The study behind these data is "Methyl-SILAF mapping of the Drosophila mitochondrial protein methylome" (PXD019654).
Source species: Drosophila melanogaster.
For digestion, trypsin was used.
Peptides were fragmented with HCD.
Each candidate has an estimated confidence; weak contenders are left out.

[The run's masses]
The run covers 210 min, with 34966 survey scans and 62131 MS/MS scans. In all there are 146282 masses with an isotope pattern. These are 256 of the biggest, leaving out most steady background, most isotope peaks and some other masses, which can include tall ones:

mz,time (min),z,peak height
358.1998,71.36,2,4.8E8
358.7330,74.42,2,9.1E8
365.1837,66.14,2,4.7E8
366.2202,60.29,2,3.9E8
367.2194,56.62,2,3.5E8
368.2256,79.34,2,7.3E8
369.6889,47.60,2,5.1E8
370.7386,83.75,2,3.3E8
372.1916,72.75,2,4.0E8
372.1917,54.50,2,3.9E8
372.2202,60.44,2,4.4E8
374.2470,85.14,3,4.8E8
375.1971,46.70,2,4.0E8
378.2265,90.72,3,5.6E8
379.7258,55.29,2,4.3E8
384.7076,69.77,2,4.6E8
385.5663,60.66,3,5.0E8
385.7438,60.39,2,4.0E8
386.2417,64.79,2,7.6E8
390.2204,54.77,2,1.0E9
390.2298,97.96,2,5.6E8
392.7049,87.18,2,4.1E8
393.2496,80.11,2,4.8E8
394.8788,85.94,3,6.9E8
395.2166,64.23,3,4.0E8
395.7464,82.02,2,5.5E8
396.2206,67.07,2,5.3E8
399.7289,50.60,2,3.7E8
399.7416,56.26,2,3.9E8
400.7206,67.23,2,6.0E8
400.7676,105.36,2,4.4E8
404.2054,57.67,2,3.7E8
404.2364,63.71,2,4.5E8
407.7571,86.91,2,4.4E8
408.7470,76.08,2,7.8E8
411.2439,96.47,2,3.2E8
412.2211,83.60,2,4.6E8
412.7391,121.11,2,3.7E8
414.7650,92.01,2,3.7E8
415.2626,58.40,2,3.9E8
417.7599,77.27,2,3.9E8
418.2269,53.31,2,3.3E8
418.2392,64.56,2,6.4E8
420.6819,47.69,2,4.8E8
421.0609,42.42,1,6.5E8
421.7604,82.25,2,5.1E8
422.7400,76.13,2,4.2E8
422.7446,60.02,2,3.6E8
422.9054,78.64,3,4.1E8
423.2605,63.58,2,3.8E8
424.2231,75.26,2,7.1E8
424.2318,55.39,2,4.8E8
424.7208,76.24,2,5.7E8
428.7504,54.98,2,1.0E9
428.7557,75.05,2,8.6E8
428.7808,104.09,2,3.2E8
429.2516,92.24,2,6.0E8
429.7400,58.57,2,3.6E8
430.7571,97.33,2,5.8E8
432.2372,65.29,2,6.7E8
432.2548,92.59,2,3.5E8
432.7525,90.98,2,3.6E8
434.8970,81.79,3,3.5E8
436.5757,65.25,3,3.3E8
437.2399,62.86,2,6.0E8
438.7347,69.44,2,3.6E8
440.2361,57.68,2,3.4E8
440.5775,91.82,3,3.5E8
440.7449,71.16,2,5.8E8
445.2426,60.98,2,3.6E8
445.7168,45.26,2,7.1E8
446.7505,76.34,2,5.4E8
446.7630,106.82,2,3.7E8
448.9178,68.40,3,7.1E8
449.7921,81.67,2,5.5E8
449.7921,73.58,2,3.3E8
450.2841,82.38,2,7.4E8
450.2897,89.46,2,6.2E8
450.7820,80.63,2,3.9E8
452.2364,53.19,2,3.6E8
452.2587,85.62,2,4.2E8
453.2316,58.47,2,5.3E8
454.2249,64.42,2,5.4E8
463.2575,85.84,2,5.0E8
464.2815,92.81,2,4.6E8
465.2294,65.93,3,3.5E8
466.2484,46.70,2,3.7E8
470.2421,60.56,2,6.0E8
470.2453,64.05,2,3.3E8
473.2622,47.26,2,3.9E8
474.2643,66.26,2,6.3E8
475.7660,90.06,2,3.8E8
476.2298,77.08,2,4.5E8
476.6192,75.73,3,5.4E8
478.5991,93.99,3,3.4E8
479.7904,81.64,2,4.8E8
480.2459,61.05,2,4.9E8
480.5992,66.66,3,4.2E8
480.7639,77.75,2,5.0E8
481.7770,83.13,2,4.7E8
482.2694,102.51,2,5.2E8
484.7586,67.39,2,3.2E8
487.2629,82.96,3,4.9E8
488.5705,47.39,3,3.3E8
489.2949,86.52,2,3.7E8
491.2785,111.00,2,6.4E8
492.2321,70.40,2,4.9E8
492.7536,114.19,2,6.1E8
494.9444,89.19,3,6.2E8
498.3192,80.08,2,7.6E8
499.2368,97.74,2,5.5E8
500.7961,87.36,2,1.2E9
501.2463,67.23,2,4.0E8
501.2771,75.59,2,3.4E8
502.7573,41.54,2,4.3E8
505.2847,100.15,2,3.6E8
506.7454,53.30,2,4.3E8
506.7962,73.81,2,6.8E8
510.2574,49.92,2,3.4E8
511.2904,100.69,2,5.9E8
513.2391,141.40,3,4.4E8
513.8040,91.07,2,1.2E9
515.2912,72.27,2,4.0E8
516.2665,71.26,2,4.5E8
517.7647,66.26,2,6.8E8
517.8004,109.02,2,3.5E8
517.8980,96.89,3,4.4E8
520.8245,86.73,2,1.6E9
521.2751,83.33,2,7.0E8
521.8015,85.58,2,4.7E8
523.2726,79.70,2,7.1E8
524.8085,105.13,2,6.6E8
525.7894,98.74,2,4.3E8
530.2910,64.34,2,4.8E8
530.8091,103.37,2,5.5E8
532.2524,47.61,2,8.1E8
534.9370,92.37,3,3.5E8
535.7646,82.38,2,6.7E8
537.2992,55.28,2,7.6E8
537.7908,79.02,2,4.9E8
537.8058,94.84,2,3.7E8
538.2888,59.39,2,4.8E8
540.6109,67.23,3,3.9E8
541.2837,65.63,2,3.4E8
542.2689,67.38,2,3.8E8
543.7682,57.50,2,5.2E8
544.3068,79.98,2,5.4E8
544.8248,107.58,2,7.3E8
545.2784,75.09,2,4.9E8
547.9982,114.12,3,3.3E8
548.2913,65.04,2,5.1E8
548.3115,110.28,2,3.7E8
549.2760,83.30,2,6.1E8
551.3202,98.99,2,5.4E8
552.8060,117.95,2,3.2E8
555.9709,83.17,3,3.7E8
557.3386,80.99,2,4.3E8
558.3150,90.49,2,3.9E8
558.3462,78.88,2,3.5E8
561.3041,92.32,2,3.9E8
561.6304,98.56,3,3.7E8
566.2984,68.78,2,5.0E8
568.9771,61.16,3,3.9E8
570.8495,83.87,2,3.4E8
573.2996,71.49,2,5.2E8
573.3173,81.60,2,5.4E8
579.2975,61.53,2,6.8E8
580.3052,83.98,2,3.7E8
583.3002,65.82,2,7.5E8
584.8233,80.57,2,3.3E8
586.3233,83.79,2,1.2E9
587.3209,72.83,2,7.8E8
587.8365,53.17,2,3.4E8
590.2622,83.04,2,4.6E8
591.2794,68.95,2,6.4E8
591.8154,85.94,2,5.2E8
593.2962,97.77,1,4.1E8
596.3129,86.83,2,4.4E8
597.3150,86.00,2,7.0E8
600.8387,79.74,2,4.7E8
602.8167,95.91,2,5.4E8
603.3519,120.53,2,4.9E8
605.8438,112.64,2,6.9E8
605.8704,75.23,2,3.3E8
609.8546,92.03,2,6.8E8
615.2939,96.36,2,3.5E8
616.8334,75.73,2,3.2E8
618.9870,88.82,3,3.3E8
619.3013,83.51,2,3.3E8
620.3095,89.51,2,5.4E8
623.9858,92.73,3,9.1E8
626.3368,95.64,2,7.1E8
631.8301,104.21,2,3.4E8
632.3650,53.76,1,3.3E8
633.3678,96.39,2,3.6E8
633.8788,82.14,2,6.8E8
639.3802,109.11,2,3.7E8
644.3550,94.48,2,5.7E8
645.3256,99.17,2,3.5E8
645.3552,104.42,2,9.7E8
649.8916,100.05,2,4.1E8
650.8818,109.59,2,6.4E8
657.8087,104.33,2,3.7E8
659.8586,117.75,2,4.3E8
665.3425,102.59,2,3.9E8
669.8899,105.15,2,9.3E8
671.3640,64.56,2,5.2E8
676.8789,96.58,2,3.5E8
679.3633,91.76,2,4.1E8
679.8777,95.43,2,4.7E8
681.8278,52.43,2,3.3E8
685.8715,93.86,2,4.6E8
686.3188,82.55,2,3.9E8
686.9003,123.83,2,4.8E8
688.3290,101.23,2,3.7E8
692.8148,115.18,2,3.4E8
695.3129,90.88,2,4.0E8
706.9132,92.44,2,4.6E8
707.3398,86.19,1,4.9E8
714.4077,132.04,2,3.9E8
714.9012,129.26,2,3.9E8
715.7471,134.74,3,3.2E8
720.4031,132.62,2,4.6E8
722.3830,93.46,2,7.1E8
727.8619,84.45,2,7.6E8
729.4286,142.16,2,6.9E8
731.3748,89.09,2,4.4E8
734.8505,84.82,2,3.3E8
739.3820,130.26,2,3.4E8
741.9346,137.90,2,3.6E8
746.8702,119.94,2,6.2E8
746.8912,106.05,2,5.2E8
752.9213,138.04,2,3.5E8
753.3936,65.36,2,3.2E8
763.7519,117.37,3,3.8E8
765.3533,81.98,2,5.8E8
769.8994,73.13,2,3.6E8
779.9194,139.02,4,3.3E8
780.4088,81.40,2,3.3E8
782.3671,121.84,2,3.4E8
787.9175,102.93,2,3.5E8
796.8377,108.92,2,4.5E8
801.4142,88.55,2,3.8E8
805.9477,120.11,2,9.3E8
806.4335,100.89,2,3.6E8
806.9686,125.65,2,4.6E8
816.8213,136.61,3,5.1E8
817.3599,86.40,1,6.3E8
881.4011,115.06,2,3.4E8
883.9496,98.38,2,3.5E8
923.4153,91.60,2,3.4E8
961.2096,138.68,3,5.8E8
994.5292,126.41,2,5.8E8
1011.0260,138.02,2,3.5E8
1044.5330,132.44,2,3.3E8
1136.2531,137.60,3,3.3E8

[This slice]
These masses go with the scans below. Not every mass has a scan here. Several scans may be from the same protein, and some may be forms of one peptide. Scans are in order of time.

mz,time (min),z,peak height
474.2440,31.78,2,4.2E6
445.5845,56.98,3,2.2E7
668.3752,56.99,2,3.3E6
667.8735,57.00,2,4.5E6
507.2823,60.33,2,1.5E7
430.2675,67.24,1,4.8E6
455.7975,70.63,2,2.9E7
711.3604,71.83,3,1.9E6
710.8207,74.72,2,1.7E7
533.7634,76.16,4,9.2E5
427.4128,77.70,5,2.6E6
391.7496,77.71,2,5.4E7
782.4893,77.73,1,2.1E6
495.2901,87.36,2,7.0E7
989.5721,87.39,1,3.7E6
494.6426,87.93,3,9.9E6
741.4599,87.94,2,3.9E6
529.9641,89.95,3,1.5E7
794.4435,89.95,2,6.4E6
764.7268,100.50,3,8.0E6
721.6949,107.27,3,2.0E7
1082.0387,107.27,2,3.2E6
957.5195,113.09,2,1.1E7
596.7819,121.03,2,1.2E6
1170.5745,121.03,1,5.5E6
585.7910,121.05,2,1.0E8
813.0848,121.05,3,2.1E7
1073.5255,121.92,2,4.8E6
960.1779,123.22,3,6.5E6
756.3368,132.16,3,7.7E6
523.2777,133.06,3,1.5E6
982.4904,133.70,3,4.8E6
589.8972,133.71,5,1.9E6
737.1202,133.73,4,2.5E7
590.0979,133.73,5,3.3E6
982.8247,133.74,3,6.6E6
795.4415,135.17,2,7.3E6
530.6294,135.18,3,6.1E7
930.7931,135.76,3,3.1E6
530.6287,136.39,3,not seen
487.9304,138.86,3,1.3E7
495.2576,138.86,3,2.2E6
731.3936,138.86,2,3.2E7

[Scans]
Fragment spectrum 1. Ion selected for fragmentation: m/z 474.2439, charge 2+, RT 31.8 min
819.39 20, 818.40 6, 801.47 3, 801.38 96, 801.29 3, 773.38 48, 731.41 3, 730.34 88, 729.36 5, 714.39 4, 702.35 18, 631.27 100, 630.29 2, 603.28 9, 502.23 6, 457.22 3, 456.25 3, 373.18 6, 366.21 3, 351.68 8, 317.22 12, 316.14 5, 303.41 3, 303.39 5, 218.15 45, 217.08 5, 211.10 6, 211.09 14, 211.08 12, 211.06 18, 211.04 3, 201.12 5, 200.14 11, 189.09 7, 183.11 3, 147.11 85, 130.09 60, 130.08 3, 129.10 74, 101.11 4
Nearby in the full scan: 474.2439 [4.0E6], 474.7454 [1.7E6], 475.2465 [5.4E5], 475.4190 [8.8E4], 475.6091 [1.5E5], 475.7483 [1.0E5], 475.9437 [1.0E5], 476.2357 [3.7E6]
Top candidate: SEREEVAK
Probability: 99%
Source protein: Medium-chain acyl-CoA ligase ACSF2, mitochondrial (Acsf2, Q9VMR6)
What each peak is:
ion	m/z
immonium K	101.11
y1-H2O	129.10
y1-NH3	130.09
y1	147.11
a2	189.09
y2-H2O	200.14
y2-NH3	201.12
b2	217.08
y2	218.15
b5++	316.14
y3	317.22
y6++	366.21
b3	373.18
b4	502.23
a5	603.28
b5	631.27
a6	702.35
y6-NH3	714.39
b6	730.34
y6	731.41
a7	773.38
b7	801.38

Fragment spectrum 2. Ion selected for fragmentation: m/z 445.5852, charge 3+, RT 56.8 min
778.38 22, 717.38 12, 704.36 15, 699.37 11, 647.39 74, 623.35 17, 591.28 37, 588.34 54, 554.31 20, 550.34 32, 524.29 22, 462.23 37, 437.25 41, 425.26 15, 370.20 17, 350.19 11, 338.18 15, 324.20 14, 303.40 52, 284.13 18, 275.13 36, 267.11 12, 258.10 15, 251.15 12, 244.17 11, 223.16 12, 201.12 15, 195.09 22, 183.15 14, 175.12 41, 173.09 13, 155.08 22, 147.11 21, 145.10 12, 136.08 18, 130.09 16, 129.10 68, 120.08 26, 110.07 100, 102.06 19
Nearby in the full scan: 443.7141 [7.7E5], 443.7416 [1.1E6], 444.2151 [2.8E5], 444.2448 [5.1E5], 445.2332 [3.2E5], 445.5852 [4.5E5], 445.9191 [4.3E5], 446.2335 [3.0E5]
Top candidate: HHIGKDPLVYR
Probability: 99%
Source protein: Medium-chain acyl-CoA ligase ACSF2, mitochondrial (Acsf2, Q9VMR6)
What each peak is:
ion	m/z
immonium H	110.07
immonium Y	136.08
y1	175.12
b2	275.13
y5++	324.20
y2	338.18
b3-H2O	370.20
y3	437.25
y4	550.34
y5	647.39

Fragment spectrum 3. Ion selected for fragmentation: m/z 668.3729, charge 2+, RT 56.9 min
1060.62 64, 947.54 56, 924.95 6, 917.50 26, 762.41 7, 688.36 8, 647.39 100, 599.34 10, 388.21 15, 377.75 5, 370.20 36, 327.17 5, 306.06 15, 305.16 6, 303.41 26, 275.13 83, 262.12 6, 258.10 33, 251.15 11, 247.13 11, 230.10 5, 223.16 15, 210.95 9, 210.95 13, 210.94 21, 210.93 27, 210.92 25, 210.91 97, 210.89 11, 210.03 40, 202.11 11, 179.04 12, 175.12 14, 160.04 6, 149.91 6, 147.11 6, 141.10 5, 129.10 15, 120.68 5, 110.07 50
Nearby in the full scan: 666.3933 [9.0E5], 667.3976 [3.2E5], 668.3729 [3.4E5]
Top candidate: HHIGKDPLVYR picked at isotope +1
Probability: 99%
Source protein: Medium-chain acyl-CoA ligase ACSF2, mitochondrial (Acsf2, Q9VMR6)
What each peak is:
ion	m/z
immonium H	110.07
y1	175.12
internal HI-CO	223.16
a2	247.13
internal HI	251.15
b2	275.13
b3-H2O	370.20
b3	388.21
y10++	599.34
y5	647.39
b6	688.36
y6	762.41
y8	947.54
y9	1060.62

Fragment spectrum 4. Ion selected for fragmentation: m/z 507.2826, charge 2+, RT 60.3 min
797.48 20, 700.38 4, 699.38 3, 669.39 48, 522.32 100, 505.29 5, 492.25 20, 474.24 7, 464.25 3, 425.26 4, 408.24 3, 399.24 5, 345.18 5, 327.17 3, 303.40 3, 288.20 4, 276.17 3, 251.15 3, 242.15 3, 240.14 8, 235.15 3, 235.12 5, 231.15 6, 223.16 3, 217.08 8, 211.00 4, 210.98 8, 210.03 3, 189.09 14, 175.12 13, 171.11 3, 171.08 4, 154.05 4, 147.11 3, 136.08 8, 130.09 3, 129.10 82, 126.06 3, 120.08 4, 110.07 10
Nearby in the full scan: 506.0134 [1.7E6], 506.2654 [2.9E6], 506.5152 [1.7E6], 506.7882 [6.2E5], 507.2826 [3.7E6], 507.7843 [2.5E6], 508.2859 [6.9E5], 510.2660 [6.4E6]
Top candidate: SEKFPHLR
Probability: 99%
Source protein: Medium-chain acyl-CoA ligase ACSF2, mitochondrial (Acsf2, Q9VMR6)
What each peak is:
ion	m/z
immonium H	110.07
immonium F	120.08
y1	175.12
a2	189.09
b2	217.08
internal HL-CO	223.16
internal PH	235.12
internal HL	251.15
internal KF	276.17
y2	288.20
b3-H2O	327.17
b3	345.18
y6++	399.24
y3-NH3	408.24
y3	425.26
a4	464.25
b4-H2O	474.24
b4	492.25
y4-NH3	505.29
y4	522.32
y5	669.39
y6	797.48

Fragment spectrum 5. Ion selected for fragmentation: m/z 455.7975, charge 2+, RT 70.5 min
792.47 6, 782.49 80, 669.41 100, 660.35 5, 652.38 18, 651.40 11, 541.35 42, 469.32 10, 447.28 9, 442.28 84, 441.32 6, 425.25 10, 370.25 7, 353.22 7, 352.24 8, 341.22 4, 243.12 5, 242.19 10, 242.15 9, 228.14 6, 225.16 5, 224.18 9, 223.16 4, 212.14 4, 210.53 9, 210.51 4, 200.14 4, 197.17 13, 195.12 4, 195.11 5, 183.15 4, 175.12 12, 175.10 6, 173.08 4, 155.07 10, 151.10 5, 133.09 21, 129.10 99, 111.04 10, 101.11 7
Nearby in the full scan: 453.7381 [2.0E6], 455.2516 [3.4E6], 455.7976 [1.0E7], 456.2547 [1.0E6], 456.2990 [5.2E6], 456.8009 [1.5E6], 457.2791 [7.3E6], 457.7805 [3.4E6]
Top candidate: KLQVPLGR
Probability: 99%
Source protein: Medium-chain acyl-CoA ligase ACSF2, mitochondrial (Acsf2, Q9VMR6)
What each peak is:
ion	m/z
a1	101.11
y1	175.12
internal QV-CO	200.14
b2-H2O	224.18
b2-NH3	225.16
internal QV	228.14
internal LQ	242.15
b2	242.19
internal LQV	341.22
b3-H2O	352.24
b3-NH3	353.22
b3	370.25
y4-NH3	425.25
a4	441.32
y4	442.28
precursor-NH3++	447.28
b4	469.32
y5	541.35
y6-NH3	652.38
y6	669.41
y7	782.49

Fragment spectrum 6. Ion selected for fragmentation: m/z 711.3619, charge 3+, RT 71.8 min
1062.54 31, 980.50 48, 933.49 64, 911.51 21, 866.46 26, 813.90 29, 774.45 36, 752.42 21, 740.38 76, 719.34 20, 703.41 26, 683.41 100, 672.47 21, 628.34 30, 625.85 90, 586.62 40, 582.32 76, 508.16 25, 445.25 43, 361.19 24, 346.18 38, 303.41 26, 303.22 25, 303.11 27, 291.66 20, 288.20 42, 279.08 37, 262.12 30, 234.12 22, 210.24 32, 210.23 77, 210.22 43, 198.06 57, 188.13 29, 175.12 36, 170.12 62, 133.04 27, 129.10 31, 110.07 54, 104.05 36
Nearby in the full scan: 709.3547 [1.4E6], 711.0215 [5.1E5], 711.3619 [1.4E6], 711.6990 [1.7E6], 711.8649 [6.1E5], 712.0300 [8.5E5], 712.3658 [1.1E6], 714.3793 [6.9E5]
Top candidate: AAC[Carbamidomethyl]LTHHNFVNNGIHVGNR picked at isotope +1
Probability: 85%
Competing matches: AAC[Carbamidomethyl]LTHHN[Deamidated]FVNNGIHVGNR, 5%
Either deamidation, or the instrument picked a heavier isotope.
Source protein: Medium-chain acyl-CoA ligase ACSF2, mitochondrial (Acsf2, Q9VMR6)
What each peak is (top candidate):
ion	m/z
immonium H	110.07
immonium C(cam)	133.04
y1	175.12
y5++	291.66
b3	303.11
y3	346.18
internal NFV	361.19
y4	445.25
y5	582.32
y7	752.42
y8	866.46
y9	980.50
y10-NH3	1062.54

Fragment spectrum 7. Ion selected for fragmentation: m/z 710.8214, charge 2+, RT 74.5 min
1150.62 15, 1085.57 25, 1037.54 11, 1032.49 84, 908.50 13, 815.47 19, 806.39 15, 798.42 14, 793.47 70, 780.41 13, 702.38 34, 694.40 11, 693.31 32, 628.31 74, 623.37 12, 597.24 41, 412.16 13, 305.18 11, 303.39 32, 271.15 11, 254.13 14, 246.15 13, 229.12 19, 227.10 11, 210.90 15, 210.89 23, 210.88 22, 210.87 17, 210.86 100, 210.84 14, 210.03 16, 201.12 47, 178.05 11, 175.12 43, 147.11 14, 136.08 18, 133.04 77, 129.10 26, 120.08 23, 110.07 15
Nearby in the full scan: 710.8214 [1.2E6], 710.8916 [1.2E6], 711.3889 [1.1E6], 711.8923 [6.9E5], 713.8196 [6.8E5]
Top candidate: DIC[Carbamidomethyl]PEISDADTGK
Probability: 99%
Source protein: Medium-chain acyl-CoA ligase ACSF2, mitochondrial (Acsf2, Q9VMR6)
What each peak is:
ion	m/z
y1-H2O	129.10
immonium C(cam)	133.04
y1	147.11
a2	201.12
b2	229.12
y3	305.18
y7	693.31
y8	806.39
y10	1032.49

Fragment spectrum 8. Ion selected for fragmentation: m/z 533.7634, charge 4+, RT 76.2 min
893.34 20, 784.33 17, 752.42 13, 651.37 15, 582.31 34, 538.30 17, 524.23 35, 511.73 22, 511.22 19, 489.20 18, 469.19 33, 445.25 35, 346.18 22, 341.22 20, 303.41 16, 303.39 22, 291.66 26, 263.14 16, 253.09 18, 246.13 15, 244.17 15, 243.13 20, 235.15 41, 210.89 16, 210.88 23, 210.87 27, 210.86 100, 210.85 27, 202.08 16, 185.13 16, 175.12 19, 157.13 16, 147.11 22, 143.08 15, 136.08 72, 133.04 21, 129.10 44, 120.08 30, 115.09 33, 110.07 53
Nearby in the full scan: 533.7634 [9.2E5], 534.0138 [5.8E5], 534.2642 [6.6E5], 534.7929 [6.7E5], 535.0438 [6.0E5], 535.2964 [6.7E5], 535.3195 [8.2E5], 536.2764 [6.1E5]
Top candidate: AAC[Carbamidomethyl]LTHHNFVNN[Deamidated]GIHVGNR
Probability: 60%
Competing matches: AAC[Carbamidomethyl]LTHHN[Deamidated]FVNNGIHVGNR, 15%; AAC[Carbamidomethyl]LTHHNFVN[Deamidated]NGIHVGNR, 10%
Source protein: Medium-chain acyl-CoA ligase ACSF2, mitochondrial (Acsf2, Q9VMR6)
What each peak is (top candidate):
ion	m/z
immonium H	110.07
a2	115.09
immonium F	120.08
immonium C(cam)	133.04
b2	143.08
y1	175.12
y5++	291.66
y3	346.18
y4	445.25
y5	582.31
y7	752.42

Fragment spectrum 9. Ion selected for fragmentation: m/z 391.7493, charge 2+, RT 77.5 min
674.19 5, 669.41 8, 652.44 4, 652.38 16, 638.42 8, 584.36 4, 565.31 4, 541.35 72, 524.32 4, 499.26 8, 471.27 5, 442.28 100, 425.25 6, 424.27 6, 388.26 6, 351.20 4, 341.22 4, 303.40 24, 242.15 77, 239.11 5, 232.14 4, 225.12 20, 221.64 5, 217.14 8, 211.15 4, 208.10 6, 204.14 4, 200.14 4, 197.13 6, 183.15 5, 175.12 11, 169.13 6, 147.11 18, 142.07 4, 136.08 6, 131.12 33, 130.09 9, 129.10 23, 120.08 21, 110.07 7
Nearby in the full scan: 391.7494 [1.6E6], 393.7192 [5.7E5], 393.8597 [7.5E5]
Relative to scan 5, the neutral mass is about 128.10 Da lighter. Recurring here: scan 5's y1, y4, y5 and y6. Moved by the same mass: scan 5's b3 to 242.15 (b2 here), b4 to 341.22 (b3 here).
Top candidate: LQVPLGR
Probability: 99%
Source protein: Medium-chain acyl-CoA ligase ACSF2, mitochondrial (Acsf2, Q9VMR6)
What each peak is:
ion	m/z
internal VP-CO	169.13
y1	175.12
internal PL-CO	183.15
internal VP	197.13
internal PL	211.15
y4++	221.64
b2-NH3	225.12
y2	232.14
b2	242.15
b3	341.22
y4-H2O	424.27
y4-NH3	425.25
y4	442.28
y5-NH3	524.32
y5	541.35
y6-NH3	652.38
y6	669.41

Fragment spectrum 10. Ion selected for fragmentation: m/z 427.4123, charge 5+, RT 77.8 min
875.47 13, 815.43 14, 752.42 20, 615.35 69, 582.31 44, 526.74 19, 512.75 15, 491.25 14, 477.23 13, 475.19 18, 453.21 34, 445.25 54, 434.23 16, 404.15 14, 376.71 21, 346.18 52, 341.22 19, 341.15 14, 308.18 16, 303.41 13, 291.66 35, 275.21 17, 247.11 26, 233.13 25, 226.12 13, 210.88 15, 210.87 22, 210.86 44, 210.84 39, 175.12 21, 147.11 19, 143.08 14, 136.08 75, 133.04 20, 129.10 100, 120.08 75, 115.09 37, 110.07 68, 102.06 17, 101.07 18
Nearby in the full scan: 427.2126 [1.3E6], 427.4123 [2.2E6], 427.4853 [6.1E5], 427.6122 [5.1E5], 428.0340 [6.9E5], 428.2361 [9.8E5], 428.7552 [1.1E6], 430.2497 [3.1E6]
Top candidate: AAC[Carbamidomethyl]LTHHNFVNN[Deamidated]GIHVGNR picked at isotope +1
Probability: 90%
Source protein: Medium-chain acyl-CoA ligase ACSF2, mitochondrial (Acsf2, Q9VMR6)
What each peak is:
ion	m/z
immonium H	110.07
a2	115.09
immonium F	120.08
immonium C(cam)	133.04
b2	143.08
y1	175.12
y5++	291.66
y3	346.18
y7++	376.71
y8++	434.23
y4	445.25
b8++	453.21
y9++	491.25
b9++	526.74
y5	582.31
y7	752.42

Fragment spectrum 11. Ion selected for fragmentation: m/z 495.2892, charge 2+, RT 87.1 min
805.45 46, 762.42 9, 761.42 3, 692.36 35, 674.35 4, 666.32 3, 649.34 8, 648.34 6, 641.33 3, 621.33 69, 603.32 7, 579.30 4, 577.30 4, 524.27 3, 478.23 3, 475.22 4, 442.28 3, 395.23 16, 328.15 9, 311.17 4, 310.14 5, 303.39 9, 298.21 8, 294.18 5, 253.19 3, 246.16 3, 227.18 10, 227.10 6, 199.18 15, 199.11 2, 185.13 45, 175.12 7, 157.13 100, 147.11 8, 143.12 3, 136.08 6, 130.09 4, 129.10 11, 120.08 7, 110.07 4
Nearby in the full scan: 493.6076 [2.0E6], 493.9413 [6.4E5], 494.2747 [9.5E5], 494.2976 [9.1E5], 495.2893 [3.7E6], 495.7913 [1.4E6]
Top candidate: AIIAPETFK
Probability: 99%
Source protein: Medium-chain acyl-CoA ligase ACSF2, mitochondrial (Acsf2, Q9VMR6)
What each peak is:
ion	m/z
immonium F	120.08
y1-H2O	129.10
y1-NH3	130.09
y1	147.11
a2	157.13
b2	185.13
internal PE-CO	199.11
internal II-CO	199.18
internal PE	227.10
internal II	227.18
y2	294.18
b3	298.21
internal PET-H2O	310.14
y5++	311.17
internal PET	328.15
y3	395.23
internal PETF	475.22
y4	524.27
y5-H2O	603.32
y5	621.33
y6-H2O	674.35
y6	692.36
y7	805.45

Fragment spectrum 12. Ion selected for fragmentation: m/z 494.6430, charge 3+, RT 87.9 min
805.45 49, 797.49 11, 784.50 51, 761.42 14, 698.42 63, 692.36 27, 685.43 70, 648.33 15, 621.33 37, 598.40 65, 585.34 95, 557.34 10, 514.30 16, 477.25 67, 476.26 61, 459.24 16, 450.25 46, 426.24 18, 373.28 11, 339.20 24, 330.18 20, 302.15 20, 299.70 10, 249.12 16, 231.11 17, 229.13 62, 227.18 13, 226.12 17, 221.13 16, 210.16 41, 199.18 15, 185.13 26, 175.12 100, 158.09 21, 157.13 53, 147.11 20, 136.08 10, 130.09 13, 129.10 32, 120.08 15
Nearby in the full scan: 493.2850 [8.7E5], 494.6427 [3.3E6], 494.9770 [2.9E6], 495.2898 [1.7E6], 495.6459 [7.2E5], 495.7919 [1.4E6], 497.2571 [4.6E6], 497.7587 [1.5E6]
Top candidate: KAVTGGAIVSPQLIK
Probability: 99%
Source protein: Medium-chain acyl-CoA ligase ACSF2, mitochondrial (Acsf2, Q9VMR6)
What each peak is:
ion	m/z
y1-H2O	129.10
y1-NH3	130.09
y1	147.11
y5++	299.70
internal PQL	339.20
y3	373.28
internal SPQL	426.24
b6	514.30
a7	557.34
b7	585.34
y5	598.40
y6	685.43
b8	698.42
y7	784.50
b9	797.49

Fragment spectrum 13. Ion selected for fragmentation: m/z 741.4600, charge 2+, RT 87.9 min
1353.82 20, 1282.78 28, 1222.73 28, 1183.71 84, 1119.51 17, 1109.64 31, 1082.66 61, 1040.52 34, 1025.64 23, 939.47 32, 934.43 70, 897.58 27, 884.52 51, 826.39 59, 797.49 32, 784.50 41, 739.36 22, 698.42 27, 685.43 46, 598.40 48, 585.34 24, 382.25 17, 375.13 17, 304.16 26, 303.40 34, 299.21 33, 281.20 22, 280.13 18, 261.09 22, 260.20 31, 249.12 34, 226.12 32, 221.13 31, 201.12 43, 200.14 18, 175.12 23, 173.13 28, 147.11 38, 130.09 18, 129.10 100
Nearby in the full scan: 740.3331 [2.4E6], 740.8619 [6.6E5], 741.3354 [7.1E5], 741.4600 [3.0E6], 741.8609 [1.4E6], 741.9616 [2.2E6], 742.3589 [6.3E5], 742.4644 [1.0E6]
Same neutral mass as scan 12, at another charge and at about the same time. Recurring here: that scan's b7, b8, b9, y1, y5, y6 and y7.
Top candidate: KAVTGGAIVSPQLIK
Probability: 99%
Source protein: Medium-chain acyl-CoA ligase ACSF2, mitochondrial (Acsf2, Q9VMR6)
What each peak is:
ion	m/z
y1-H2O	129.10
y1-NH3	130.09
y1	147.11
internal VT-CO	173.13
b2	200.14
internal VT	201.12
internal PQ	226.12
y2	260.20
b3-H2O	281.20
b3	299.21
b4-H2O	382.25
b7	585.34
y5	598.40
y6	685.43
b8	698.42
y7	784.50
b9	797.49
b10	884.52
y8	897.58
y10	1025.64
y11	1082.66
b12	1109.64
y12	1183.71
b13	1222.73
y13	1282.78
y14	1353.82

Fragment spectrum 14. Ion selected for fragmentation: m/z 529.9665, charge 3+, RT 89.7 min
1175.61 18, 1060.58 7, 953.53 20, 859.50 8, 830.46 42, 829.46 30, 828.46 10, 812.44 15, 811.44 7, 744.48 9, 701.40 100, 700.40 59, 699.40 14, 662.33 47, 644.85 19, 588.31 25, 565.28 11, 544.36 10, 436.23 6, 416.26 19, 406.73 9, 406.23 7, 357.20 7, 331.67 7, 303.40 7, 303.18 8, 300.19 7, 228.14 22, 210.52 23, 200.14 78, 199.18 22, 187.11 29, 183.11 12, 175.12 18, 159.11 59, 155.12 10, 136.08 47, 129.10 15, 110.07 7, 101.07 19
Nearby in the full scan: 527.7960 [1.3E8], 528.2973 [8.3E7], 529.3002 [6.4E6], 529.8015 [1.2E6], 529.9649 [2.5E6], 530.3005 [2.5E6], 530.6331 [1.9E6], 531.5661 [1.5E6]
Top candidate: SVIIDSNDSLKGALR
Probability: 99%
Source protein: Medium-chain acyl-CoA ligase ACSF2, mitochondrial (Acsf2, Q9VMR6)
What each peak is:
ion	m/z
a2	159.11
y1	175.12
b2	187.11
b3	300.19
y4	416.26
y5	544.36
y11++	588.31
y12++	644.85
y7	744.48
y8	859.50
y10	1060.58
y11	1175.61

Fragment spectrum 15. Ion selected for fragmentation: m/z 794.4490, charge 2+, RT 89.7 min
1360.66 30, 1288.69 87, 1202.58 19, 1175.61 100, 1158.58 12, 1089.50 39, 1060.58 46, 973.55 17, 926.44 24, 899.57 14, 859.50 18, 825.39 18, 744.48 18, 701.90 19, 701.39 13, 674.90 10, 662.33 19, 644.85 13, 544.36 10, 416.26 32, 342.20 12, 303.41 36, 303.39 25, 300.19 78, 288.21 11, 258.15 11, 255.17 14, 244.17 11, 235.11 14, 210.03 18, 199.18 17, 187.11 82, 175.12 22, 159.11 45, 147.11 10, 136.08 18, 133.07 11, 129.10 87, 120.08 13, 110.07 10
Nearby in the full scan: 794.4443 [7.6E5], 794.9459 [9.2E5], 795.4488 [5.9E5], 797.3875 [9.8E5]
The same neutral mass as scan 14, in a different charge state and at about the same time. Recurring here: that scan's y1, y4, y5, y7, y8, y10, y11 and y12++.
Top candidate: SVIIDSNDSLKGALR
Probability: 90%
Source protein: Medium-chain acyl-CoA ligase ACSF2, mitochondrial (Acsf2, Q9VMR6)
What each peak is:
ion	m/z
a2	159.11
y1	175.12
b2	187.11
y2	288.21
b3	300.19
internal IID	342.20
y4	416.26
y5	544.36
y12++	644.85
y13++	701.39
y13++ isotope	701.90
y7	744.48
y8	859.50
y9	973.55
y10	1060.58
y11-NH3	1158.58
y11	1175.61
y12	1288.69

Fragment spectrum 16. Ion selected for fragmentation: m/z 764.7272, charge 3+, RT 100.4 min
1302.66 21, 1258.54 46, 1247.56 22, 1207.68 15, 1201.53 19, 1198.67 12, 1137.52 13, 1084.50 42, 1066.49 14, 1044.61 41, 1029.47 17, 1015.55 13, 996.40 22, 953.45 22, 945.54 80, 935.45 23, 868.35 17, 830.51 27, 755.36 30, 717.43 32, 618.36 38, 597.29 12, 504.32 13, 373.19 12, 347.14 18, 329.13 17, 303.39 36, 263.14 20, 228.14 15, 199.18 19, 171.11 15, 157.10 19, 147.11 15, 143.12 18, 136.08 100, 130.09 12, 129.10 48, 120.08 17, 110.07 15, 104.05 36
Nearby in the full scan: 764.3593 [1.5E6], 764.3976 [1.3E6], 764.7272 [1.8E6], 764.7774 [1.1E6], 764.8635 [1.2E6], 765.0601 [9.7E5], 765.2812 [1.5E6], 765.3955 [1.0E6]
Top candidate: C[Carbamidomethyl]SVIHGTPTMYVDLVNTQKK picked at isotope +1
Probability: 99%
Source protein: Medium-chain acyl-CoA ligase ACSF2, mitochondrial (Acsf2, Q9VMR6)
What each peak is:
ion	m/z
immonium M	104.05
immonium H	110.07
y1-H2O	129.10
y1-NH3	130.09
immonium Y	136.08
y1	147.11
b3-H2O	329.13
b3	347.14
y4	504.32
b5	597.29
y5	618.36
y6	717.43
b7	755.36
y7	830.51
b9-H2O	935.45
y8	945.54
b9	953.45
y9	1044.61
b10-H2O	1066.49
b10	1084.50
y10	1207.68
b11	1247.56

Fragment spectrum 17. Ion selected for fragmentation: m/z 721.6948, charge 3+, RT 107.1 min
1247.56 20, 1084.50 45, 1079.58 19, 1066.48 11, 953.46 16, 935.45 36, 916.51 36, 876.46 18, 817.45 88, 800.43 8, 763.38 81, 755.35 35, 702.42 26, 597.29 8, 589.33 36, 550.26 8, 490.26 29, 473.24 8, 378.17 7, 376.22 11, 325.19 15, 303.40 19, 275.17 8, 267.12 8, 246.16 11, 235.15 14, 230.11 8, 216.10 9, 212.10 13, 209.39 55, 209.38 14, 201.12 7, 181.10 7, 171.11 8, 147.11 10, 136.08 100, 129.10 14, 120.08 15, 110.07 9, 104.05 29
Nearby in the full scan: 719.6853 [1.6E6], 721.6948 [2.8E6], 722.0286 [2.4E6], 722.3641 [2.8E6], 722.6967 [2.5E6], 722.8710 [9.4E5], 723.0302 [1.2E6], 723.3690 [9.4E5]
Top candidate: C[Carbamidomethyl]SVIHGTPTMYVDLVNTQK
Probability: 99%
Source protein: Medium-chain acyl-CoA ligase ACSF2, mitochondrial (Acsf2, Q9VMR6)
What each peak is:
ion	m/z
immonium M	104.05
immonium H	110.07
y1-H2O	129.10
immonium Y	136.08
y1	147.11
internal TQ-H2O	212.10
internal NT	216.10
internal TQ	230.11
y2	275.17
y3	376.22
internal YVD	378.17
y4-NH3	473.24
y4	490.26
y5	589.33
b5	597.29
y6	702.42
b7	755.35
y7-NH3	800.43
y7	817.45
y8	916.51
b9-H2O	935.45
b9	953.46
b10-H2O	1066.48
y9	1079.58
b10	1084.50
b11	1247.56

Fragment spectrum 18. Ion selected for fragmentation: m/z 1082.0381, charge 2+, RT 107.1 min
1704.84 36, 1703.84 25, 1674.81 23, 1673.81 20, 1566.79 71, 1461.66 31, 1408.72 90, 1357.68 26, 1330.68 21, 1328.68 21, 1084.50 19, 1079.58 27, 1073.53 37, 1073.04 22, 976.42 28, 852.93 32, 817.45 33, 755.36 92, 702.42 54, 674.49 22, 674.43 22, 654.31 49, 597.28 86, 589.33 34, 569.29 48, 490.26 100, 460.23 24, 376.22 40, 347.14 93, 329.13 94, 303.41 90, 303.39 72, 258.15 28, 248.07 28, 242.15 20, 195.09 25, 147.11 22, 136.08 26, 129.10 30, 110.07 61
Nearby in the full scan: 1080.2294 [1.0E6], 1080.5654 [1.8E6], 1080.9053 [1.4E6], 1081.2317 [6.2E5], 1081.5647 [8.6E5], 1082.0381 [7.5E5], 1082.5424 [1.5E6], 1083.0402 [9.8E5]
The same neutral mass as scan 17, in a different charge state and at about the same time. The peaks in common include that scan's b10, y1, y3, y4, y5, y6, y7 and y9.
Top candidate: C[Carbamidomethyl]SVIHGTPTMYVDLVNTQK
Probability: 99%
Source protein: Medium-chain acyl-CoA ligase ACSF2, mitochondrial (Acsf2, Q9VMR6)
What each peak is:
ion	m/z
immonium H	110.07
y1-H2O	129.10
immonium Y	136.08
y1	147.11
internal HG	195.09
b2	248.07
y2-NH3	258.15
b3-H2O	329.13
b3	347.14
y3	376.22
b4	460.23
y4	490.26
a5	569.29
y5	589.33
b5	597.28
b6	654.31
y6	702.42
b7	755.36
y7	817.45
precursor-H2O++	1073.04
precursor-NH3++	1073.53
y9	1079.58
b10	1084.50
y12	1408.72
b13	1461.66
y14	1566.79
b15	1673.81
b15 isotope	1674.81
y15	1703.84
y15 isotope	1704.84

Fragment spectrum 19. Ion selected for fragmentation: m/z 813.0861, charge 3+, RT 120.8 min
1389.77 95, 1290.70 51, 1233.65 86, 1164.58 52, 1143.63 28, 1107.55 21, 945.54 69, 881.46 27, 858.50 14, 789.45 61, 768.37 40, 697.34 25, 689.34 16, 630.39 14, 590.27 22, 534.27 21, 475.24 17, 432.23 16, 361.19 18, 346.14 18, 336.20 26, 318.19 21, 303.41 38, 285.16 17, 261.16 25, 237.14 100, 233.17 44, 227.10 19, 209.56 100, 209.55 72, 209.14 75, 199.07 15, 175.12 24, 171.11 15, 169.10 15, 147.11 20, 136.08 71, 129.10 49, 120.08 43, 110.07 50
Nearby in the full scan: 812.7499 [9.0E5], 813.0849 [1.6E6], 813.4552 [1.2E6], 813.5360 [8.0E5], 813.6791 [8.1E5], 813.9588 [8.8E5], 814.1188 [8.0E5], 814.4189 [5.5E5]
Top candidate: AGLTSVGLNPAYQGPEIAYC[Carbamidomethyl]LNK picked at isotope +1
Probability: 90%
Source protein: Medium-chain acyl-CoA ligase ACSF2, mitochondrial (Acsf2, Q9VMR6)
What each peak is:
ion	m/z
y1-H2O	129.10
immonium Y	136.08
y1	147.11
y2	261.16
y4	534.27
y5	697.34
y6	768.37
y7	881.46
y9	1107.55
y10	1164.58

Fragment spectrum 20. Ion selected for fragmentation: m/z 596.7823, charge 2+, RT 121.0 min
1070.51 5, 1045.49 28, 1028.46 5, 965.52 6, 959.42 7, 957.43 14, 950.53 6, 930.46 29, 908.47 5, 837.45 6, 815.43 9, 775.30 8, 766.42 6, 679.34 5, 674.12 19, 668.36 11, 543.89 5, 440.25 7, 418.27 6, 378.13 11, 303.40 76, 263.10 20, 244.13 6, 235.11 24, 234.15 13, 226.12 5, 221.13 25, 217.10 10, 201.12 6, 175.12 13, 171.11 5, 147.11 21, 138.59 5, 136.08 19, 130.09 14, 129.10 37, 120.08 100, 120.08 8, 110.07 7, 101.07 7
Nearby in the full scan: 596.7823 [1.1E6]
Top candidate: FDDFLDLASK with a sodium ion in place of a proton (+21.982 Da) (unlocalised)
Probability: 90%
Source protein: Medium-chain acyl-CoA ligase ACSF2, mitochondrial (Acsf2, Q9VMR6)
What each peak is:
ion	m/z
immonium F	120.08
y1-H2O	129.10
y1-NH3	130.09
y1	147.11
y2	234.15
a2	235.11
b2	263.10
b3	378.13
y4	418.27
y6	668.36
b6	775.30
y7	815.43
y8	930.46
b8	959.42
y9-NH3	1028.46
y9	1045.49

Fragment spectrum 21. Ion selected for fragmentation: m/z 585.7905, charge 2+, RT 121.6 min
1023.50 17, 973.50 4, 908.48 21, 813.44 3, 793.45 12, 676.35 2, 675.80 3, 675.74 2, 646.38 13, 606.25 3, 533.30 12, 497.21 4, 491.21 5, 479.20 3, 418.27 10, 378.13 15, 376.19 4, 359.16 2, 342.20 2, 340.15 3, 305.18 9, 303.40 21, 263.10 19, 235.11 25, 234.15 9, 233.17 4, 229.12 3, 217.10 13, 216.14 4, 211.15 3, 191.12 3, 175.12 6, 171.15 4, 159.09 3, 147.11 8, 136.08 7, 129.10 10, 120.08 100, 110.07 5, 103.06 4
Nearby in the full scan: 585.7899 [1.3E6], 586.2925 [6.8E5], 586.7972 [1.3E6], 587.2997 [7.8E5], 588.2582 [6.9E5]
Compared with scan 20, this peptide measures about 21.98 Da lighter. Recurring here: scan 20's b2, b3, y1, y2 and y4. Moved by the same mass: scan 20's y6 to 646.38, y7 to 793.45, y8 to 908.48, y9 to 1023.50.
Top candidate: FDDFLDLASK
Probability: 99%
Source protein: Medium-chain acyl-CoA ligase ACSF2, mitochondrial (Acsf2, Q9VMR6)
What each peak is:
ion	m/z
immonium F	120.08
y1-H2O	129.10
y1	147.11
y2-H2O	216.14
internal LD	229.12
y2	234.15
a2	235.11
b2	263.10
y3	305.18
internal LDL	342.20
internal DFL	376.19
b3	378.13
y4	418.27
internal DDFL	491.21
y5	533.30
y6	646.38
y7	793.45
y8	908.48
y9	1023.50

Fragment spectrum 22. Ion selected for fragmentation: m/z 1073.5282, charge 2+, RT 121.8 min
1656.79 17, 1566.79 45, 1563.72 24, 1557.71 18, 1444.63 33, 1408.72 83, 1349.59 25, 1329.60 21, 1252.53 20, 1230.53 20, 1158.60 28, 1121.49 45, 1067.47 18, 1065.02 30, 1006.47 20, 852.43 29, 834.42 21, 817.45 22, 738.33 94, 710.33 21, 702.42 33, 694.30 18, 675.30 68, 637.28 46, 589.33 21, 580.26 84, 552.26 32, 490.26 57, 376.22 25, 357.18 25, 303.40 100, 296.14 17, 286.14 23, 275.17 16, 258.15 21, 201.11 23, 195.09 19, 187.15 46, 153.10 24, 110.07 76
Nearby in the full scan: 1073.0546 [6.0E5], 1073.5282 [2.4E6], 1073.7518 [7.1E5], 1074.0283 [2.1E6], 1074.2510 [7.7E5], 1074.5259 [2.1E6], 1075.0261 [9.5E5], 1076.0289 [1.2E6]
Against scan 18, this peptide measures about 17.02 Da lighter. Shared peaks include that scan's y3, y4, y5, y6, y7, y12 and y14. Shifted by that mass: that scan's b5 to 580.26, b6 to 637.28, b7 to 738.33, b10 to 1067.47, b13 to 1444.63.
Top candidate: C[Pyro-carbamidomethyl]SVIHGTPTMYVDLVNTQK
Probability: 70%
Source protein: Medium-chain acyl-CoA ligase ACSF2, mitochondrial (Acsf2, Q9VMR6), if the peptide is right
What each peak is:
ion	m/z
immonium H	110.07
internal HG	195.09
y2-NH3	258.15
y2	275.17
internal HGT	296.14
internal GTPT	357.18
y3	376.22
y4	490.26
a5	552.26
b5	580.26
y5	589.33
b6	637.28
y6	702.42
a7	710.33
b7	738.33
y7	817.45
y15++	852.43
precursor-NH3++	1065.02
b10	1067.47
b11	1230.53
b12	1329.60
y12	1408.72
b13	1444.63
b14	1557.71
y14	1566.79
b15	1656.79

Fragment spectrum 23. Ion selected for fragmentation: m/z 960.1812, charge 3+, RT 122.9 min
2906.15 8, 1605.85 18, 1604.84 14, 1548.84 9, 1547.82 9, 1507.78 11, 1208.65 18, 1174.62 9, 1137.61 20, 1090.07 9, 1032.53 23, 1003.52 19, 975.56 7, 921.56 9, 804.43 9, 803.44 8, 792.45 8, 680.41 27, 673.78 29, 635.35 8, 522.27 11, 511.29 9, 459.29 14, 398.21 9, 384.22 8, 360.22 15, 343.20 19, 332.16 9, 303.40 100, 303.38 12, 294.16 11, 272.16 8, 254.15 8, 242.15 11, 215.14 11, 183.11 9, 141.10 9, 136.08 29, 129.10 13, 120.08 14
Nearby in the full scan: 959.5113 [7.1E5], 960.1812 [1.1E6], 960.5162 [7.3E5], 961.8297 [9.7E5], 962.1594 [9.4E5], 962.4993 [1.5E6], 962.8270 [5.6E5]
Top candidate: AGLTSVGLNPAYQGPEIAYC[Carbamidomethyl]LNKVNVK picked at isotope +2
Probability: 90%
Source protein: Medium-chain acyl-CoA ligase ACSF2, mitochondrial (Acsf2, Q9VMR6)
What each peak is:
ion	m/z
y1-H2O	129.10
immonium Y	136.08
b3	242.15
internal GLT-H2O	254.15
internal GLT	272.16
internal PAY	332.16
b4	343.20
y3	360.22
internal VGLN	384.22
y4	459.29
b6-H2O	511.29
y18++	1032.53
y9	1137.61
y21++	1174.62
y10	1208.65
y13	1547.82
y14	1604.84
y14 isotope	1605.85

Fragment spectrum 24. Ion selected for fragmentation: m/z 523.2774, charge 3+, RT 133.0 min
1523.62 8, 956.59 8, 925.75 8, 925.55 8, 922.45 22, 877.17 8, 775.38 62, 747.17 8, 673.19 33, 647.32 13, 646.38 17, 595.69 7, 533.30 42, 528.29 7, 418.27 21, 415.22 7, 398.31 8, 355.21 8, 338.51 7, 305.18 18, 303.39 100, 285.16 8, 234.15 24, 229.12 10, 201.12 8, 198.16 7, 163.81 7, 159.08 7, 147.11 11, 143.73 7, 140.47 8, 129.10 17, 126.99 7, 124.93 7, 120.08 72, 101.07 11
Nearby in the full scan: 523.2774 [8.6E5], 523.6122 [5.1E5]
Relative to scan 21, this peptide measures about 397.24 Da heavier. Recurring here: that scan's y1, y2, y3, y4, y5 and y6. Moved by the same mass: that scan's b3 to 775.38 (b7 here).
Top candidate: GALRFDDFLDLASK
Probability: 99%
Source protein: Medium-chain acyl-CoA ligase ACSF2, mitochondrial (Acsf2, Q9VMR6)
What each peak is:
ion	m/z
a2	101.07
immonium F	120.08
y1-H2O	129.10
y1	147.11
internal AS	159.08
y4-NH3++	201.12
internal LD	229.12
y2	234.15
y3	305.18
y4	418.27
b5-NH3	528.29
y5	533.30
y6	646.38
b7	775.38
b8	922.45

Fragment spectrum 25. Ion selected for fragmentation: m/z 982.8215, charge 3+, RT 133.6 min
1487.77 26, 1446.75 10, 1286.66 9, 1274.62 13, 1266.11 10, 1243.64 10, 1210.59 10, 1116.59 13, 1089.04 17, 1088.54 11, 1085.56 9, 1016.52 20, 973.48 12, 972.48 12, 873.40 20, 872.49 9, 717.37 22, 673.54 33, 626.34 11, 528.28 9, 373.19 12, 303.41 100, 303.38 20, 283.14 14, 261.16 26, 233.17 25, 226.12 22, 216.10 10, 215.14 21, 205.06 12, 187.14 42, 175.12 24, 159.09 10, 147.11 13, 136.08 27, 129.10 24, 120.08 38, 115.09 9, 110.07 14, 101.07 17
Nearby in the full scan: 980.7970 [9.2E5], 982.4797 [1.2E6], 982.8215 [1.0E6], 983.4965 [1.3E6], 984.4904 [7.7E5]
Top candidate: TIGQQLELSASNFGDVEAIVSC[Carbamidomethyl]HEGKR picked at isotope +1
Probability: 65%
Competing matches: TIGQQLELSASN[Deamidated]FGDVEAIVSC[Carbamidomethyl]HEGKR, 25%
Either deamidation, or the instrument picked a heavier isotope.
Source protein: Medium-chain acyl-CoA ligase ACSF2, mitochondrial (Acsf2, Q9VMR6)
What each peak is (top candidate):
ion	m/z
immonium Q	101.07
immonium H	110.07
immonium F	120.08
y1	175.12
a2	187.14
b2	215.14
b5	528.28
y5	626.34
y7	873.40
y8	972.48
y8 isotope	973.48
y9	1085.56
y20++	1088.54
y20++ isotope	1089.04

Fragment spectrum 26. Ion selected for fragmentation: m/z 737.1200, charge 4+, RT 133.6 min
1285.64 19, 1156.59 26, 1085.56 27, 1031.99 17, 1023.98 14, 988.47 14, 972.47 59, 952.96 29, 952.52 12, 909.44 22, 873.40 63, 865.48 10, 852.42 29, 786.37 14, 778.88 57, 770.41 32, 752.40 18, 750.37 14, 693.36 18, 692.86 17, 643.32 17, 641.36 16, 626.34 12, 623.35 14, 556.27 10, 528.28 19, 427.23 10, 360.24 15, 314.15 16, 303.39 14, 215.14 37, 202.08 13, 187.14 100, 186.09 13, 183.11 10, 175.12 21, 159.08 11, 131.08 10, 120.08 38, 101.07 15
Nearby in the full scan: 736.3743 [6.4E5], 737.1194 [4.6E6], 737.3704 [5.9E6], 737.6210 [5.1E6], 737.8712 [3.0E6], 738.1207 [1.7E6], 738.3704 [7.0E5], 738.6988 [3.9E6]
Top candidate: TIGQQLELSASNFGDVEAIVSC[Carbamidomethyl]HEGKR
Probability: 99%
Source protein: Medium-chain acyl-CoA ligase ACSF2, mitochondrial (Acsf2, Q9VMR6)
What each peak is:
ion	m/z
immonium Q	101.07
immonium F	120.08
internal SA-CO	131.08
internal SA	159.08
y1	175.12
internal GQ	186.09
a2	187.14
internal SN	202.08
b2	215.14
internal GQQ	314.15
y3	360.24
internal IGQQ	427.23
b5	528.28
b6-H2O	623.35
y5	626.34
b6	641.36
y11++	643.32
y12++	692.86
y12++ isotope	693.36
y13++	750.37
b7-H2O	752.40
b7	770.41
y14++	778.88
y6	786.37
y15++	852.42
b8-H2O	865.48
y7	873.40
y16++	909.44
b9-H2O	952.52
y17++	952.96
y8	972.47
y18++	988.47
y19++	1031.99
y9	1085.56
y10	1156.59
y11	1285.64

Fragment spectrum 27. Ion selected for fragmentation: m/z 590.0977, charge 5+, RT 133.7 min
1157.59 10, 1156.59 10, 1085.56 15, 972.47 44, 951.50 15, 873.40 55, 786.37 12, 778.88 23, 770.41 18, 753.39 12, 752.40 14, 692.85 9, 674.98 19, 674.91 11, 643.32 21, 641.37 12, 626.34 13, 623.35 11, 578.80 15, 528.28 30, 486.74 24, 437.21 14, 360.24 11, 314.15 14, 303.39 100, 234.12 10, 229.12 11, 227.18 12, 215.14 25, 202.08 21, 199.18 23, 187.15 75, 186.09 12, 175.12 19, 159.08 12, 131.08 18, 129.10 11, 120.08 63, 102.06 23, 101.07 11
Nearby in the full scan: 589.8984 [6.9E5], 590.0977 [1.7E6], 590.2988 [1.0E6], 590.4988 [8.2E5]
Top candidate: TIGQQLELSASNFGDVEAIVSC[Carbamidomethyl]HEGKR picked at isotope +1
Probability: 95%
Source protein: Medium-chain acyl-CoA ligase ACSF2, mitochondrial (Acsf2, Q9VMR6)
What each peak is:
ion	m/z
immonium Q	101.07
immonium E	102.06
immonium F	120.08
internal SA-CO	131.08
internal SA	159.08
y1	175.12
internal GQ	186.09
a2	187.15
internal SN	202.08
b2	215.14
internal VE	229.12
internal GQQ	314.15
y3	360.24
y7++	437.21
y8++	486.74
b5	528.28
y10++	578.80
b6-H2O	623.35
y5	626.34
b6	641.37
y11++	643.32
y12++	692.85
b7-H2O	752.40
b7	770.41
y14++	778.88
y6	786.37
y7	873.40
y8	972.47
y9	1085.56
y10	1156.59
y10 isotope	1157.59

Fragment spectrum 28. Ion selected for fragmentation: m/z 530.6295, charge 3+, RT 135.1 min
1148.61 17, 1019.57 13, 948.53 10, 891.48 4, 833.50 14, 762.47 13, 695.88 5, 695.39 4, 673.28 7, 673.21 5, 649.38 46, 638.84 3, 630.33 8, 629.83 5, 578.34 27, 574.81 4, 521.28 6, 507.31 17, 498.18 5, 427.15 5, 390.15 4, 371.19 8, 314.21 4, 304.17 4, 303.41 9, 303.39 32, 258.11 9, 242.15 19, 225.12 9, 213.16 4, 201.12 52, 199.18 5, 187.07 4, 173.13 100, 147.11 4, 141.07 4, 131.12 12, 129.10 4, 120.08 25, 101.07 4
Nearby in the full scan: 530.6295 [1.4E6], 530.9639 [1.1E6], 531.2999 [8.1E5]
Top candidate: SLLQEADALAAGFRK
Probability: 99%
Source protein: Medium-chain acyl-CoA ligase ACSF2, mitochondrial (Acsf2, Q9VMR6)
What each peak is:
ion	m/z
immonium Q	101.07
immonium F	120.08
y1-H2O	129.10
y1	147.11
a2	173.13
internal AD	187.07
b2	201.12
internal LQ	242.15
internal QE	258.11
b3	314.21
internal LQE	371.19
y4	507.31
y11++	574.81
y5	578.34
y12-H2O++	629.83
y12-NH3++	630.33
y12++	638.84
y6	649.38
y7	762.47
y8	833.50
y9	948.53
y10	1019.57
y11	1148.61

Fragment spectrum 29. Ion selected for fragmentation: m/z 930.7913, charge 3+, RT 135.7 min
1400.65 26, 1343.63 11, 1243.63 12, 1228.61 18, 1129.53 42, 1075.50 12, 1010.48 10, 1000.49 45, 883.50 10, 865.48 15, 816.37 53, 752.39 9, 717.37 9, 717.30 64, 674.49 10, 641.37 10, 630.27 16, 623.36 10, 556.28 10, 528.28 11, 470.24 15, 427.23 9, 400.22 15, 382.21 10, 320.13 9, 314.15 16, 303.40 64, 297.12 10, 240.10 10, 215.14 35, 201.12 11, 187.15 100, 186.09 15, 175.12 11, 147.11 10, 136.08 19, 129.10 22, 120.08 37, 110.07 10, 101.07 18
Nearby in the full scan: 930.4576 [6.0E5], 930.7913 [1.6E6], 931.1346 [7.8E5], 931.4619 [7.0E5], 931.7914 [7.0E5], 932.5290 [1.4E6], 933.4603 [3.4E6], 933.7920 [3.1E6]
Top candidate: TIGQQLELSASNFGDVEAIVSC[Carbamidomethyl]HEGK picked at isotope +1
Probability: 98%
Source protein: Medium-chain acyl-CoA ligase ACSF2, mitochondrial (Acsf2, Q9VMR6)
What each peak is:
ion	m/z
immonium Q	101.07
immonium H	110.07
immonium F	120.08
y1-H2O	129.10
y1	147.11
internal GQ	186.09
a2	187.15
internal LS	201.12
b2	215.14
internal GQQ	314.15
internal FGD	320.13
b4-H2O	382.21
b4	400.22
internal IGQQ	427.23
y4	470.24
b5	528.28
b6-H2O	623.36
y5	630.27
b6	641.37
y6	717.30
b7-H2O	752.39
y7	816.37
b8-H2O	865.48
b8	883.50
y9	1000.49
y19++	1010.48
y10	1129.53
y11	1228.61
y12	1343.63
y13	1400.65

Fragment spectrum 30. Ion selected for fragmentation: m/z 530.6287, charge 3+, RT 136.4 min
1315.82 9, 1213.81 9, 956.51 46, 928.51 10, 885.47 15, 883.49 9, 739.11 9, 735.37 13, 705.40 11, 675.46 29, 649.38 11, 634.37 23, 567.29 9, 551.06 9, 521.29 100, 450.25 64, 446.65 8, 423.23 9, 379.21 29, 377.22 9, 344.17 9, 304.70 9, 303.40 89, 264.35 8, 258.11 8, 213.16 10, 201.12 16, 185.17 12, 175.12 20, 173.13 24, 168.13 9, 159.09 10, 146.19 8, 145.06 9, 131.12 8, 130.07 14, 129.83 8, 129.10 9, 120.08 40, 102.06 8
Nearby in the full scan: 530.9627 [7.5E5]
Top candidate: KSLLQEADALAAGFR
Probability: 90%
Source protein: Medium-chain acyl-CoA ligase ACSF2, mitochondrial (Acsf2, Q9VMR6)
What each peak is:
ion	m/z
immonium E	102.06
immonium F	120.08
internal SL-CO	173.13
y1	175.12
internal SL	201.12
internal QE	258.11
y3	379.21
y4	450.25
y5	521.29
y6	634.37
y7	705.40
b8	885.47
b9	956.51

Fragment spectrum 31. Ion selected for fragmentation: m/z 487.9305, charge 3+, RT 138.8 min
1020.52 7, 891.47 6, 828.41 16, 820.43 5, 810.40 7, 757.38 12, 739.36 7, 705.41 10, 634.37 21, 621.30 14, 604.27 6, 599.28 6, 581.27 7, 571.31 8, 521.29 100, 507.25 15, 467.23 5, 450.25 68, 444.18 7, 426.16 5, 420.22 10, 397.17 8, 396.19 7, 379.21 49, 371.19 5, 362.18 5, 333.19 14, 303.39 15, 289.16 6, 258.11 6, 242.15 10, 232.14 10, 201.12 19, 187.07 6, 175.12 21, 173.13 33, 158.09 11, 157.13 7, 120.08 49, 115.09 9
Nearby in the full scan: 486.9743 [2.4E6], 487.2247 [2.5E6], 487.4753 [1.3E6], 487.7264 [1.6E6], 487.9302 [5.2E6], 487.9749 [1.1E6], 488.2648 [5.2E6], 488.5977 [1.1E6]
Relative to scan 30, this peptide measures about 128.09 Da lighter. The peaks in common include that scan's y1, y3, y4, y5, y6 and y7. Shifted by that mass: scan 30's b8 to 757.38 (b7 here), b9 to 828.41 (b8 here).
Top candidate: SLLQEADALAAGFR
Probability: 99%
Source protein: Medium-chain acyl-CoA ligase ACSF2, mitochondrial (Acsf2, Q9VMR6)
What each peak is:
ion	m/z
immonium F	120.08
y1-NH3	158.09
a2	173.13
y1	175.12
internal AD	187.07
b2	201.12
internal LQ	242.15
internal QE	258.11
y3-NH3	362.18
internal LQE	371.19
y3	379.21
internal QEAD	444.18
y4	450.25
y5	521.29
b5	571.31
y6	634.37
y7	705.41
b7-H2O	739.36
b7	757.38
b8-H2O	810.40
y8	820.43
b8	828.41
y9	891.47
y10	1020.52

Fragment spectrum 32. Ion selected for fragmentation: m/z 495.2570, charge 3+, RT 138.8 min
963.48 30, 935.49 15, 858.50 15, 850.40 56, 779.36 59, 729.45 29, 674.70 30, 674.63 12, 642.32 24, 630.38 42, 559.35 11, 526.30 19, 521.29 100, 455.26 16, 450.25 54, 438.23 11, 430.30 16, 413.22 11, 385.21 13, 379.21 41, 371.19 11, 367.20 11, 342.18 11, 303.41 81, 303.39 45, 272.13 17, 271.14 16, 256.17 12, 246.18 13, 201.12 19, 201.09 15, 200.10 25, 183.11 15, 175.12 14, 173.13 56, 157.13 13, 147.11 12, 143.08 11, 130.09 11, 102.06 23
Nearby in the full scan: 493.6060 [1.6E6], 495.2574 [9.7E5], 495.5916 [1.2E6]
Compared with scan 31, this peptide measures about 21.98 Da heavier. Recurring here: scan 31's b2, y1, y3, y4 and y5. Moved by the same mass: that scan's b7 to 779.36, b8 to 850.40.
Top candidate: SLLQEADALAAGFR, carrying a sodium ion in place of a proton (+21.982 Da) at an undetermined site
Probability: 90%
Source protein: Medium-chain acyl-CoA ligase ACSF2, mitochondrial (Acsf2, Q9VMR6)
What each peak is:
ion	m/z
internal AA	143.08
a2	173.13
y1	175.12
b2-H2O	183.11
internal AAG	200.10
b2	201.12
internal ALA	256.17
internal ADAL	371.19
y3	379.21
y4	450.25
y5	521.29
y12++	642.32
b7	779.36
b8	850.40
a9	935.49
b9	963.48

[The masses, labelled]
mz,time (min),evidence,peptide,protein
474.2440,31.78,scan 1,SEREEVAK,Acsf2
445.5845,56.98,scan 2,HHIGKDPLVYR,Acsf2
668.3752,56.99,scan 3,HHIGKDPLVYR picked at isotope +1,Acsf2
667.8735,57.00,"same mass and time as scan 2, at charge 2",HHIGKDPLVYR,Acsf2
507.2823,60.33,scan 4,SEKFPHLR,Acsf2
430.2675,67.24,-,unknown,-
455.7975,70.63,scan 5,KLQVPLGR,Acsf2
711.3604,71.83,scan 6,AAC[Carbamidomethyl]LTHHNFVNNGIHVGNR picked at isotope +1,Acsf2
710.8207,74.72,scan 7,DIC[Carbamidomethyl]PEISDADTGK,Acsf2
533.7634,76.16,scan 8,AAC[Carbamidomethyl]LTHHNFVNN[Deamidated]GIHVGNR (uncertain),Acsf2
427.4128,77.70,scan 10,AAC[Carbamidomethyl]LTHHNFVNN[Deamidated]GIHVGNR picked at isotope +1,Acsf2
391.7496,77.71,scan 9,LQVPLGR,Acsf2
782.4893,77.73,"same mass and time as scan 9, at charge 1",LQVPLGR,Acsf2
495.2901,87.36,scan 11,AIIAPETFK,Acsf2
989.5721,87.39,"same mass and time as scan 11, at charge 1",AIIAPETFK,Acsf2
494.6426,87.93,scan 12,KAVTGGAIVSPQLIK,Acsf2
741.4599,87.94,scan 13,KAVTGGAIVSPQLIK,Acsf2
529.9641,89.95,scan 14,SVIIDSNDSLKGALR,Acsf2
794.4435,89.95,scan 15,SVIIDSNDSLKGALR,Acsf2
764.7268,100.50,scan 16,C[Carbamidomethyl]SVIHGTPTMYVDLVNTQKK picked at isotope +1,Acsf2
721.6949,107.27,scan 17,C[Carbamidomethyl]SVIHGTPTMYVDLVNTQK,Acsf2
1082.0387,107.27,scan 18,C[Carbamidomethyl]SVIHGTPTMYVDLVNTQK,Acsf2
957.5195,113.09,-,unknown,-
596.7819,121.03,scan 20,"FDDFLDLASK, carrying a sodium ion in place of a proton (+21.982 Da) at an undetermined site",Acsf2
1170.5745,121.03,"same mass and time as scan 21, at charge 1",FDDFLDLASK,Acsf2
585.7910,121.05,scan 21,FDDFLDLASK,Acsf2
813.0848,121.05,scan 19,AGLTSVGLNPAYQGPEIAYC[Carbamidomethyl]LNK picked at isotope +1,Acsf2
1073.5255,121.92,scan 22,C[Pyro-carbamidomethyl]SVIHGTPTMYVDLVNTQK (uncertain),"Acsf2, if the peptide is right"
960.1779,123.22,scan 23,AGLTSVGLNPAYQGPEIAYC[Carbamidomethyl]LNKVNVK picked at isotope +2,Acsf2
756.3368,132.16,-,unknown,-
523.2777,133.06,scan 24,GALRFDDFLDLASK,Acsf2
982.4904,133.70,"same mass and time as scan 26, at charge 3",TIGQQLELSASNFGDVEAIVSC[Carbamidomethyl]HEGKR,Acsf2
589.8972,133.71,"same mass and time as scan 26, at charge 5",TIGQQLELSASNFGDVEAIVSC[Carbamidomethyl]HEGKR,Acsf2
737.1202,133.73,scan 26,TIGQQLELSASNFGDVEAIVSC[Carbamidomethyl]HEGKR,Acsf2
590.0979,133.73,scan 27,TIGQQLELSASNFGDVEAIVSC[Carbamidomethyl]HEGKR picked at isotope +1,Acsf2
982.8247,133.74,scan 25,TIGQQLELSASNFGDVEAIVSC[Carbamidomethyl]HEGKR picked at isotope +1 (uncertain),Acsf2
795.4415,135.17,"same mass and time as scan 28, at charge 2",SLLQEADALAAGFRK,Acsf2
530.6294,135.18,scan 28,SLLQEADALAAGFRK,Acsf2
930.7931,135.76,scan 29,TIGQQLELSASNFGDVEAIVSC[Carbamidomethyl]HEGK picked at isotope +1,Acsf2
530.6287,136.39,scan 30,KSLLQEADALAAGFR,Acsf2
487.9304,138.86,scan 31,SLLQEADALAAGFR,Acsf2
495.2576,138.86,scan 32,SLLQEADALAAGFR with a sodium ion in place of a proton (+21.982 Da); the site is not settled,Acsf2
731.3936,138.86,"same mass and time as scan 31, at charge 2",SLLQEADALAAGFR,Acsf2

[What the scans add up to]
- Scans 1, 2, 3, 4, 5, 6, 7, 8, 9, 10, 11, 12, 13, 14, 15, 16, 17, 18, 19, 20, 21, 23, 24, 25, 26, 27, 28, 29, 30, 31 and 32: 21 peptides of Medium-chain acyl-CoA ligase ACSF2, mitochondrial (Acsf2, Q9VMR6). These scans cover residues 37-74, 78-93, 122-157, 167-179, 182-222, 247-265, 320-346 and 349-363 of its 593 residues. Scan 22 may belong here too.